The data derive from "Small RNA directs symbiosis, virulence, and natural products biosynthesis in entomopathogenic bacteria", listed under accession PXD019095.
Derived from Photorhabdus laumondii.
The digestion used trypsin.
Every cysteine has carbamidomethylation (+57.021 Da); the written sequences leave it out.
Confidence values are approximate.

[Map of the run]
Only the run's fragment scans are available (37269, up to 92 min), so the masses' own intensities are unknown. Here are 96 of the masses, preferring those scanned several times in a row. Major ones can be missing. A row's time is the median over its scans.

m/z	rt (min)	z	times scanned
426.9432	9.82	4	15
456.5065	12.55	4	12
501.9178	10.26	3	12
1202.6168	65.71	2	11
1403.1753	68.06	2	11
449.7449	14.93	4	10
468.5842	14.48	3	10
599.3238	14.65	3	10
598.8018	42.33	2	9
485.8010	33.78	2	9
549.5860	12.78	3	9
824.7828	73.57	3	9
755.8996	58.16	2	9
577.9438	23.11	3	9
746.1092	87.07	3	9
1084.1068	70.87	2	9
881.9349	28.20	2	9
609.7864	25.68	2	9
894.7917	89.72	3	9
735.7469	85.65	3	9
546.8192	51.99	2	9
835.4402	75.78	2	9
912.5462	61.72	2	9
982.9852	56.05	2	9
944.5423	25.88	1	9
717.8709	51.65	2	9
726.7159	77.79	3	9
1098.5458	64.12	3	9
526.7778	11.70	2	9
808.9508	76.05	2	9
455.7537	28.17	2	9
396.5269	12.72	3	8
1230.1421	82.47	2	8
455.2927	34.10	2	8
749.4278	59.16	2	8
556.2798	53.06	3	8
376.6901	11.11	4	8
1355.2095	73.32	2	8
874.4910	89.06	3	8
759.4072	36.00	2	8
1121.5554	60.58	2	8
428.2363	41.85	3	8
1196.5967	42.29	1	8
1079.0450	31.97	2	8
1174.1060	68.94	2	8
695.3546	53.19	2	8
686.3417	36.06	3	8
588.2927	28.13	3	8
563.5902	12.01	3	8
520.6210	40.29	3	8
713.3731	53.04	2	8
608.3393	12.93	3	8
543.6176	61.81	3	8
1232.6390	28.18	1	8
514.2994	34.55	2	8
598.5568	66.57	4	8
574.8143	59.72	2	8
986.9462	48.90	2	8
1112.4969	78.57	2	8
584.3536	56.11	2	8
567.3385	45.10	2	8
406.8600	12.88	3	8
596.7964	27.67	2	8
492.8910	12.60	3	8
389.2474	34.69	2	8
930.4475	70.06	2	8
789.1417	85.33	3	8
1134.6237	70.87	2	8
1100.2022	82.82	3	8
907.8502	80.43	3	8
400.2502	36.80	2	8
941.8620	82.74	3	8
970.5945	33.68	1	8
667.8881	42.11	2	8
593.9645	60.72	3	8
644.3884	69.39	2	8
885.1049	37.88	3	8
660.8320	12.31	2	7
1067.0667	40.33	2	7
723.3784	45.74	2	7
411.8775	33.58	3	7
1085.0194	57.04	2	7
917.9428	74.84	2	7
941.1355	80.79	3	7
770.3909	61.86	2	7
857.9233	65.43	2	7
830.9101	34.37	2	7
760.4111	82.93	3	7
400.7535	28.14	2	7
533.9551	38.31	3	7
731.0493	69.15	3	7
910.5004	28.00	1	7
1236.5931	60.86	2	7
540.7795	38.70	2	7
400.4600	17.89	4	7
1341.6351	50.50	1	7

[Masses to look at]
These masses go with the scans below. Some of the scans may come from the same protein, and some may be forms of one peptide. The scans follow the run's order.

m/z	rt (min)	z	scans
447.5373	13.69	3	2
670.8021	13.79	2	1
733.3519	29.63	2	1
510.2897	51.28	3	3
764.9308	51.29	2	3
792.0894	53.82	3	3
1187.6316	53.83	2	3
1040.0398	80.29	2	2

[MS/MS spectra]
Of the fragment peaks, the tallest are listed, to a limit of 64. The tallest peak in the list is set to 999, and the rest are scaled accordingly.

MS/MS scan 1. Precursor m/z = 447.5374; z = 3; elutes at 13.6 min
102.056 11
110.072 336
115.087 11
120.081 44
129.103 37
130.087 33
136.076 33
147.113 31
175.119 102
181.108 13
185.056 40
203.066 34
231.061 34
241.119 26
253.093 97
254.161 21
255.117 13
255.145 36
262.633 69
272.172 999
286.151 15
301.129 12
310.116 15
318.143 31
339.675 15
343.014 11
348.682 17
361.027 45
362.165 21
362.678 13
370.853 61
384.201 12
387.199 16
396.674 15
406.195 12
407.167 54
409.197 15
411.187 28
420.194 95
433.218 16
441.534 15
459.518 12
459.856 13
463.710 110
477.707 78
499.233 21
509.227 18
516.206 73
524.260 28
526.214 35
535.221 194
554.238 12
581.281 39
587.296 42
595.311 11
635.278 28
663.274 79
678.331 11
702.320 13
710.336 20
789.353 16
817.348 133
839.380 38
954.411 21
Annotation:
y1+	175.119
y2+	272.172
y3+	387.199
y4+	524.260
y4++	262.633
y5+	581.281
y6+	678.331
y9+++	370.853
y10+++	409.197
b2+	231.061
b4+	516.206
b5+	663.274
b7+	817.348
b8+	954.411
b8++	477.707
b9++	535.221
y2-H2O+	254.161
y2-NH3+	255.145
b9-H2O++	526.214
a2+	203.066
a5+	635.278
a7+	789.353
prec-H2O+++	441.534
internal HD	253.093
internal ER	286.151
internal GHD	310.116
internal PGHD	407.167
internal ERF	433.218
imm(E)	102.056
imm(H)	110.072
imm(F)	120.081
Putative peptide: DDERFPGHDPR
Match confidence: 99%
Source protein: 2,3-bisphosphoglycerate-dependent phosphoglycerate mutase (gpmA, Q7N6S0)

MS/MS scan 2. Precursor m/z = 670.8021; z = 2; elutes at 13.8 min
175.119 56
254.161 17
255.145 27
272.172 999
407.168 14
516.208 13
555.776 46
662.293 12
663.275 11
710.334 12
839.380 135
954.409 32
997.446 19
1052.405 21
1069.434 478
Same neutral mass as scan 1, in a different charge state and at about the same time. The peaks in common include that scan's b4+, b5+, b8+, y1+ and y2+.
Annotation:
y1+	175.119
y2+	272.172
y9++	555.776
b4+	516.208
b5+	663.275
b8+	954.409
b9+	1069.434
y2-H2O+	254.161
y2-NH3+	255.145
b9-NH3+	1052.405
prec-NH3++	662.293
internal PGHD	407.168
Putative peptide: DDERFPGHDPR
Match confidence: 99%
Source protein: 2,3-bisphosphoglycerate-dependent phosphoglycerate mutase (gpmA, Q7N6S0)

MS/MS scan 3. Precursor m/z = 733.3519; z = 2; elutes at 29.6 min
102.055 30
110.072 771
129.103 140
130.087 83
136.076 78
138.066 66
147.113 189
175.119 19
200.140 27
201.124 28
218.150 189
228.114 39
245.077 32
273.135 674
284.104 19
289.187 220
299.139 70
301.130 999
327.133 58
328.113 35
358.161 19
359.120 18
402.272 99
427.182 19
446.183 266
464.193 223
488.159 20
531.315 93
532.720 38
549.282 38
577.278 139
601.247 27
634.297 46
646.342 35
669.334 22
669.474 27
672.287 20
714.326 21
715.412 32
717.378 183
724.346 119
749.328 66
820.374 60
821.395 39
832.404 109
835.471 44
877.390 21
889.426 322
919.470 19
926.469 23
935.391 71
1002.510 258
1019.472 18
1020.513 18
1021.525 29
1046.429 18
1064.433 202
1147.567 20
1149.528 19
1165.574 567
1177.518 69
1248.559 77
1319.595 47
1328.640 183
Annotation:
y1+	147.113
y2+	218.150
y3+	289.187
y4+	402.272
y5+	531.315
y6+	646.342
y7+	717.378
y8+	832.404
y9+	889.426
y10+	1002.510
y11+	1165.574
y12+	1328.640
b2+	301.130
b3+	464.193
b4+	577.278
b5+	634.297
b6+	749.328
b8+	935.391
b9+	1064.433
b9++	532.720
b10+	1177.518
b11+	1248.559
b12+	1319.595
y1-H2O+	129.103
y1-NH3+	130.087
y2-H2O+	200.140
y2-NH3+	201.124
y11-H2O+	1147.567
b3-H2O+	446.183
b9-H2O+	1046.429
a2+	273.135
a4+	549.282
a10+	1149.528
prec-H2O++	724.346
internal DE	245.077
internal YY-CO	299.139
internal YY	327.133
internal DEI	358.161
internal GN[Deamidated]AD	359.120
imm(E)	102.055
imm(H)	110.072
imm(Y)	136.076
Putative peptide: HYYLGN[Deamidated]ADEIAAK
Match confidence: 99%
Source protein: 2,3-bisphosphoglycerate-dependent phosphoglycerate mutase (gpmA, Q7N6S0)

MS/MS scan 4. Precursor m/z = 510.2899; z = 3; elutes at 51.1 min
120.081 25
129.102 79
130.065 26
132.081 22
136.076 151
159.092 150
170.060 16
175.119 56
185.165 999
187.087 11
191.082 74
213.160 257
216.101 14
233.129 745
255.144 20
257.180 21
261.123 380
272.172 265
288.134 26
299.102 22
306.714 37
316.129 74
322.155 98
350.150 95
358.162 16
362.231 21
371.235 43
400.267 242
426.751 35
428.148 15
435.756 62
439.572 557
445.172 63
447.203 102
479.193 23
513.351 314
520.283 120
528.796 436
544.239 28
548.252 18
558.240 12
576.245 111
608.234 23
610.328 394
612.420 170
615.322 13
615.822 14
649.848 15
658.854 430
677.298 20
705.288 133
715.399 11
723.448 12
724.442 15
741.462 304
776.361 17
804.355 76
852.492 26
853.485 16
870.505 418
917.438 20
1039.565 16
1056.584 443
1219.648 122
Annotation:
y1+	175.119
y2+	272.172
y3+	400.267
y4+	513.351
y4++	257.180
y5+	612.420
y5++	306.714
y6+	741.462
y6++	371.235
y7+	870.505
y7++	435.756
y8+	1056.584
y8++	528.796
y9+	1219.648
y9++	610.328
y10++	658.854
y10+++	439.572
y11++	715.399
b2+	213.160
b7+	917.438
y2-NH3+	255.144
y6-H2O+	723.448
y6-NH3+	724.442
y6-H2O++	362.231
y7-H2O+	852.492
y7-NH3+	853.485
y7-H2O++	426.751
y8-NH3+	1039.565
y8-NH3++	520.283
y10-H2O++	649.848
a2+	185.165
internal PY-CO	233.129
internal PY	261.123
internal WE-CO	288.134
internal WE	316.129
internal YW-CO	322.155
internal YW	350.150
internal EEV	358.162
internal WEE	445.172
internal PYW	447.203
internal YWE	479.193
internal WEEV	544.239
internal PYWE	576.245
internal YWEE	608.234
internal PYWEE	705.288
internal PYWEEV	804.355
imm(Y)	136.076
imm(W)	159.092
Putative peptide: VIPYWEEVIKPR
Match confidence: 99%
Source protein: 2,3-bisphosphoglycerate-dependent phosphoglycerate mutase (gpmA, Q7N6S0)

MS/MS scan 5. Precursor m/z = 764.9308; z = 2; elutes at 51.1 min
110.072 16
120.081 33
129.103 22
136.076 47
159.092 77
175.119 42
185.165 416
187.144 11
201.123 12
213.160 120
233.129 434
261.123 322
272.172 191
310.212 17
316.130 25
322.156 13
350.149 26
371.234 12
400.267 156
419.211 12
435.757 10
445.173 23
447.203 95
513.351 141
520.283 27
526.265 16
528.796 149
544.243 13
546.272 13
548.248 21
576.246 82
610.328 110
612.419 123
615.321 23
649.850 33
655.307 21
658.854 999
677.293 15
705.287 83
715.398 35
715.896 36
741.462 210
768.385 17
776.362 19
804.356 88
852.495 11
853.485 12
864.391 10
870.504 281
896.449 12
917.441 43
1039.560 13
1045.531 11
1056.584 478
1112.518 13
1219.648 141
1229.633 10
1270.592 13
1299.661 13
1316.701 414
The same neutral mass as scan 4, at another charge and at about the same time. Shared peaks include scan 4's y7+, y7++, y8+, y8++, y9+, y9++, y10++ and y11++.
Annotation:
y1+	175.119
y2+	272.172
y3+	400.267
y4+	513.351
y5+	612.419
y6+	741.462
y6++	371.234
y7+	870.504
y7++	435.757
y8+	1056.584
y8++	528.796
y9+	1219.648
y9++	610.328
y10+	1316.701
y10++	658.854
y11++	715.398
b2+	213.160
b3+	310.212
b7+	917.441
y7-H2O+	852.495
y7-NH3+	853.485
y8-NH3+	1039.560
y8-NH3++	520.283
y10-H2O++	649.850
a2+	185.165
internal PY-CO	233.129
internal PY	261.123
internal WE	316.130
internal YW-CO	322.156
internal YW	350.149
internal WEE	445.173
internal PYW	447.203
internal WEEV	544.243
internal PYWE	576.246
internal PYWEE	705.287
internal PYWEEV	804.356
imm(Y)	136.076
imm(W)	159.092
y11++ isotope	715.896
Putative peptide: VIPYWEEVIKPR
Match confidence: 99%
Source protein: 2,3-bisphosphoglycerate-dependent phosphoglycerate mutase (gpmA, Q7N6S0)

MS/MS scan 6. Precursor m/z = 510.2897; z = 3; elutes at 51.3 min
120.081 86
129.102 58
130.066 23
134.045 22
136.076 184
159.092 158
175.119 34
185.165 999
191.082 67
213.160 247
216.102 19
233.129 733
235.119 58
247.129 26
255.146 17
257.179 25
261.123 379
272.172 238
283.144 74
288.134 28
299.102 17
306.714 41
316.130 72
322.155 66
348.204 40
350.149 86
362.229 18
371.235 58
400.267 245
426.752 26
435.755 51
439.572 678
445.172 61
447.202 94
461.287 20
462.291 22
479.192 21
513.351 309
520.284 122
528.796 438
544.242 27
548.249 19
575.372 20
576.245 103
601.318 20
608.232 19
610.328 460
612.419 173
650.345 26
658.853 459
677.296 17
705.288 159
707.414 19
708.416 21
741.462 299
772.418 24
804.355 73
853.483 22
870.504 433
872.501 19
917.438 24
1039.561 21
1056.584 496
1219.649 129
The same neutral mass as scan 5, in a different charge state and at about the same time. Recurring here: scan 5's y6++, y7+, y7++, y8+, y8++, y9+, y9++ and y10++.
Annotation:
y1+	175.119
y2+	272.172
y3+	400.267
y4+	513.351
y4++	257.179
y5+	612.419
y5++	306.714
y6+	741.462
y6++	371.235
y7+	870.504
y7++	435.755
y8+	1056.584
y8++	528.796
y9+	1219.649
y9++	610.328
y10++	658.853
y10+++	439.572
b2+	213.160
b7+	917.438
y2-NH3+	255.146
y6-H2O++	362.229
y7-NH3+	853.483
y7-H2O++	426.752
y8-NH3+	1039.561
y8-NH3++	520.284
y9-H2O++	601.318
y10-NH3++	650.345
a2+	185.165
internal PY-CO	233.129
internal PY	261.123
internal WE-CO	288.134
internal WE	316.130
internal YW-CO	322.155
internal YW	350.149
internal WEE	445.172
internal PYW	447.202
internal YWE	479.192
internal WEEV	544.242
internal PYWE	576.245
internal YWEE	608.232
internal PYWEE	705.288
internal PYWEEV	804.355
imm(Y)	136.076
imm(W)	159.092
Putative peptide: VIPYWEEVIKPR
Match confidence: 99%
Source protein: 2,3-bisphosphoglycerate-dependent phosphoglycerate mutase (gpmA, Q7N6S0)

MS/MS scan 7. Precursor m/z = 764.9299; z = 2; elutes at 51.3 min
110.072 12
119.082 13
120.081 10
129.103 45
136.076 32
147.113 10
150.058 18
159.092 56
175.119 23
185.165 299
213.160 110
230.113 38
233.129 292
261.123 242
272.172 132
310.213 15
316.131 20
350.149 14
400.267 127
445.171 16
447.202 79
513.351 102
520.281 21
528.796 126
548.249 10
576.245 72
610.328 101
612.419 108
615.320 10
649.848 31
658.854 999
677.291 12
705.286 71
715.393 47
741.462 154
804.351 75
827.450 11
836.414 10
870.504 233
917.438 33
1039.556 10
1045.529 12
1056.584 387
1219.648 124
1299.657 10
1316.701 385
Same precursor as scan 5 and at about the same time. Recurring here: scan 5's y7+, y8+, y8++, y9+, y9++, y10+, y10++ and y11++.
Annotation:
y1+	175.119
y2+	272.172
y3+	400.267
y4+	513.351
y5+	612.419
y6+	741.462
y7+	870.504
y8+	1056.584
y8++	528.796
y9+	1219.648
y9++	610.328
y10+	1316.701
y10++	658.854
y11++	715.393
b2+	213.160
b3+	310.213
b7+	917.438
y8-NH3+	1039.556
y8-NH3++	520.281
y10-H2O++	649.848
a2+	185.165
internal PY-CO	233.129
internal PY	261.123
internal WE	316.131
internal YW	350.149
internal WEE	445.171
internal PYW	447.202
internal PYWE	576.245
internal PYWEE	705.286
internal PYWEEV	804.351
imm(Y)	136.076
imm(W)	159.092
Putative peptide: VIPYWEEVIKPR
Match confidence: 99%
Source protein: 2,3-bisphosphoglycerate-dependent phosphoglycerate mutase (gpmA, Q7N6S0)

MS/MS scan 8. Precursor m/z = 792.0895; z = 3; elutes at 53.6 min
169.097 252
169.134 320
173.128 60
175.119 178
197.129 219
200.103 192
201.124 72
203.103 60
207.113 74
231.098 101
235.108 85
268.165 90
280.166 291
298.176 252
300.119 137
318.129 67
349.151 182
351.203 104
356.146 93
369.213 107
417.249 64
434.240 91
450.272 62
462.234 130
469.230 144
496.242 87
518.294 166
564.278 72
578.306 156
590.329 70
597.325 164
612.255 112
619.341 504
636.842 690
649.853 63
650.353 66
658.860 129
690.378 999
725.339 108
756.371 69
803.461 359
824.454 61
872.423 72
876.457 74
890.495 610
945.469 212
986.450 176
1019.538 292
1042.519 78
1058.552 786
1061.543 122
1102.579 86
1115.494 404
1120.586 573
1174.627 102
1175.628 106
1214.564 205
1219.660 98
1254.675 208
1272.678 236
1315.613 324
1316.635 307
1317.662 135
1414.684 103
Annotation:
y1+	175.119
y3+	417.249
y4+	518.294
y5+	619.341
y6+	690.378
y7+	803.461
y8+	890.495
y9+	1019.538
y10+	1120.586
y11+	1219.660
y12++	658.860
b2+	235.108
b3+	349.151
b4+	462.234
b5+	590.329
b8+	945.469
b9+	1058.552
b10++	578.306
b11+	1254.675
y10-H2O+	1102.579
y12-H2O++	649.853
a2+	207.113
a4+	434.240
internal PV-CO	169.134
internal VT-CO	173.128
internal PV	197.129
internal VT	201.124
internal TT	203.103
internal TE	231.098
internal PVT-H2O	280.166
internal PVT	298.176
internal TES-H2O	300.119
internal TES	318.129
internal PEE	356.146
internal PEEL	469.230
y12-H2O++ isotope	650.353
Putative peptide: YANLKPEELPVTESLATTIER
Match confidence: 99%
Source protein: 2,3-bisphosphoglycerate-dependent phosphoglycerate mutase (gpmA, Q7N6S0)
Probable second peptide in the scan: APVTVENFLNYCR, charge 2, m/z 791.89; its peaks: b2+ 169.097, b3+ 268.165, b4+ 369.213, b6+ 597.325, y4+ 612.255, y5+ 725.339, y7+ 986.450, y8+ 1115.494, y9+ 1214.564, y10+ 1315.613, y11+ 1414.684

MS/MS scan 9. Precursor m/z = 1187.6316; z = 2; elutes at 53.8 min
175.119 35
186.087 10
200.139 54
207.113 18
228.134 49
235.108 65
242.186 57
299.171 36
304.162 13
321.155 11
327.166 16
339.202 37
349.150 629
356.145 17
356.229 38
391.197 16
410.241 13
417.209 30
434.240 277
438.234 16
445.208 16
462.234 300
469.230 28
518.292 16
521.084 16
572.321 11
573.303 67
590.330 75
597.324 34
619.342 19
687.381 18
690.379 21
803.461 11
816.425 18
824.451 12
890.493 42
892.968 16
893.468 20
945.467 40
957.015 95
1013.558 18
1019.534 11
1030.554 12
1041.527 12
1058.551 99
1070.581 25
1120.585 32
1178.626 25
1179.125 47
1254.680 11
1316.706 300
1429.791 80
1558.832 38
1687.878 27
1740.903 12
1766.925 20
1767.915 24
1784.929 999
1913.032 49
The same neutral mass as scan 8, at another charge and at about the same time. The peaks in common include scan 8's y1+, y4+, y5+, y6+, y7+, y8+, y9+ and y10+.
Annotation:
y1+	175.119
y2+	304.162
y4+	518.292
y5+	619.342
y6+	690.379
y7+	803.461
y8+	890.493
y9+	1019.534
y10+	1120.585
y12+	1316.706
y13+	1429.791
y14+	1558.832
y15+	1687.878
y16+	1784.929
y16++	892.968
y17+	1913.032
y17++	957.015
y18++	1013.558
y19++	1070.581
b2+	235.108
b3+	349.150
b4+	462.234
b5+	590.330
b6+	687.381
b7+	816.425
b8+	945.467
b9+	1058.551
b11+	1254.680
y16-H2O+	1766.925
y16-NH3+	1767.915
b4-NH3+	445.208
b5-H2O+	572.321
b5-NH3+	573.303
b9-NH3+	1041.527
a2+	207.113
a3+	321.155
a4+	434.240
a9+	1030.554
prec-H2O++	1178.626
prec-NH3++	1179.125
internal AN	186.087
internal NL-CO	200.139
internal NL	228.134
internal LK	242.186
internal ANL	299.171
internal PEE	356.145
internal NLK	356.229
internal PEEL	469.230
y16++ isotope	893.468
Putative peptide: YANLKPEELPVTESLATTIER
Match confidence: 99%
Source protein: 2,3-bisphosphoglycerate-dependent phosphoglycerate mutase (gpmA, Q7N6S0)

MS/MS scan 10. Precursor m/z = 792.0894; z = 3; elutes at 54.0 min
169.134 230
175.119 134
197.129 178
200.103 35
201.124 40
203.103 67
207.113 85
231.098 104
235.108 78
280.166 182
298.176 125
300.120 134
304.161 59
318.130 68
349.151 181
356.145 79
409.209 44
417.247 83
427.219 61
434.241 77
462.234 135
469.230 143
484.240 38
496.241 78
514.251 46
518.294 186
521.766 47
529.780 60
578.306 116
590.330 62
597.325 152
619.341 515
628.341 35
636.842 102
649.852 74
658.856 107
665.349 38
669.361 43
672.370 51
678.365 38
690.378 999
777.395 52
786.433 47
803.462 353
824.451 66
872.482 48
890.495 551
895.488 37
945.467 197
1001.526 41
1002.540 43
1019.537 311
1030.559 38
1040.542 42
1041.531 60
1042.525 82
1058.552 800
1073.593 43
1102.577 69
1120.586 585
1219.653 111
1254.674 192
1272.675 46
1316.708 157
Same precursor as scan 8 and at about the same time. The peaks in common include that scan's y5+, y6+, y7+, y8+, y9+, y10+, y11+ and y12++.
Annotation:
y1+	175.119
y2+	304.161
y3+	417.247
y4+	518.294
y5+	619.341
y6+	690.378
y7+	803.462
y8+	890.495
y9+	1019.537
y10+	1120.586
y11+	1219.653
y12+	1316.708
y12++	658.856
b2+	235.108
b3+	349.151
b4+	462.234
b5+	590.330
b8+	945.467
b9+	1058.552
b9++	529.780
b10++	578.306
b11+	1254.674
b12++	678.365
y6-H2O+	672.370
y8-H2O+	872.482
y9-H2O+	1001.526
y10-H2O+	1102.577
y12-H2O++	649.852
b9-H2O+	1040.542
b9-NH3+	1041.531
b14-H2O++	777.395
a2+	207.113
a4+	434.241
a9+	1030.559
internal PV-CO	169.134
internal PV	197.129
internal VT	201.124
internal TT	203.103
internal TE	231.098
internal PVT-H2O	280.166
internal PVT	298.176
internal TES-H2O	300.120
internal TES	318.130
internal PEE	356.145
internal PVTE	427.219
internal PEEL	469.230
internal KPEE	484.240
internal PVTES	514.251
internal PEELPV	665.349
y9-H2O+ isotope	1002.540
Putative peptide: YANLKPEELPVTESLATTIER
Match confidence: 99%
Source protein: 2,3-bisphosphoglycerate-dependent phosphoglycerate mutase (gpmA, Q7N6S0)

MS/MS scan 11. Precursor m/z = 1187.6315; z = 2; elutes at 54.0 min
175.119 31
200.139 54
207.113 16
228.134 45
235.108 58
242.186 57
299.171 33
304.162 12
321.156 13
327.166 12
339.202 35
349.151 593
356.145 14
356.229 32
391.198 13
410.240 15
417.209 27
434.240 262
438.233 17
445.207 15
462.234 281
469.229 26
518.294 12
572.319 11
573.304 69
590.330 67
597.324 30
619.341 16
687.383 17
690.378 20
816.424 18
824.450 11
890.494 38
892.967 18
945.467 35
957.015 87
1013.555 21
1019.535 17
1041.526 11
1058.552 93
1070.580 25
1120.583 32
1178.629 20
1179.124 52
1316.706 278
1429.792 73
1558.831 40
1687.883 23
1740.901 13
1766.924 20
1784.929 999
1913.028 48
Same precursor as scan 9 and at about the same time. Shared peaks include scan 9's y14+, y15+, y16+, y16++, y17+, y17++, y18++ and y19++.
Annotation:
y1+	175.119
y2+	304.162
y4+	518.294
y5+	619.341
y6+	690.378
y8+	890.494
y9+	1019.535
y10+	1120.583
y12+	1316.706
y13+	1429.792
y14+	1558.831
y15+	1687.883
y16+	1784.929
y16++	892.967
y17+	1913.028
y17++	957.015
y18++	1013.555
y19++	1070.580
b2+	235.108
b3+	349.151
b4+	462.234
b5+	590.330
b6+	687.383
b7+	816.424
b8+	945.467
b9+	1058.552
y16-H2O+	1766.924
b4-NH3+	445.207
b5-H2O+	572.319
b5-NH3+	573.304
b9-NH3+	1041.526
a2+	207.113
a3+	321.156
a4+	434.240
prec-H2O++	1178.629
prec-NH3++	1179.124
internal NL-CO	200.139
internal NL	228.134
internal LK	242.186
internal ANL	299.171
internal PEE	356.145
internal NLK	356.229
internal PEEL	469.229
Putative peptide: YANLKPEELPVTESLATTIER
Match confidence: 99%
Source protein: 2,3-bisphosphoglycerate-dependent phosphoglycerate mutase (gpmA, Q7N6S0)

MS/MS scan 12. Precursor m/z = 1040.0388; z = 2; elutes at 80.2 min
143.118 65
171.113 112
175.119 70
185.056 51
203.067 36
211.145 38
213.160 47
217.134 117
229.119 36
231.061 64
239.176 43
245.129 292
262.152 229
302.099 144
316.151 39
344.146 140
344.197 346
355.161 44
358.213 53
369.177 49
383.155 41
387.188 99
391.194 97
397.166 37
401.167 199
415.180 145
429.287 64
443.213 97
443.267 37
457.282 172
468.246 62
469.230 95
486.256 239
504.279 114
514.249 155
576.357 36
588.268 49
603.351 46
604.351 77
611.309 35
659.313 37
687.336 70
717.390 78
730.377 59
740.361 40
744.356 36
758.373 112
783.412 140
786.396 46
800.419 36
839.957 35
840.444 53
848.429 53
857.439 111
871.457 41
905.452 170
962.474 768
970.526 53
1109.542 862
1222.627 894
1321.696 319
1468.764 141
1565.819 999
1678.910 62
Annotation: none
Putative peptide: no confident match
Several fragments fit a peptide of similar m/z: VANDLPFVLFGGMNVLESR, charge 2, m/z 1039.54; its peaks: b2+ 171.113, y1+ 175.119, y2+ 262.152, y3+ 391.194, y4+ 504.279, y5+ 603.351, y6+ 717.390, y7+ 848.429, y8+ 905.452, y9+ 962.474, y10+ 1109.542, y11+ 1222.627, y12+ 1321.696, y13+ 1468.764, y14+ 1565.819, y15+ 1678.910

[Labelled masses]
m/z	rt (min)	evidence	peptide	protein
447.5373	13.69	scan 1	DDERFPGHDPR	gpmA
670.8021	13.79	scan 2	DDERFPGHDPR	gpmA
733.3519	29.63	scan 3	HYYLGN[Deamidated]ADEIAAK	gpmA
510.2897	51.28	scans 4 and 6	VIPYWEEVIKPR	gpmA
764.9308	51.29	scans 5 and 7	VIPYWEEVIKPR	gpmA
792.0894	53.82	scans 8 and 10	YANLKPEELPVTESLATTIER	gpmA
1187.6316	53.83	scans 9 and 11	YANLKPEELPVTESLATTIER	gpmA
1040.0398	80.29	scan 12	unknown	-

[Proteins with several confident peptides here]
- Scans 1, 2, 3, 4, 5, 6, 7, 8, 9, 10 and 11: 4 peptides of 2,3-bisphosphoglycerate-dependent phosphoglycerate mutase (gpmA, Q7N6S0). These scans cover residues 129-172 and 227-239 of its 250 residues.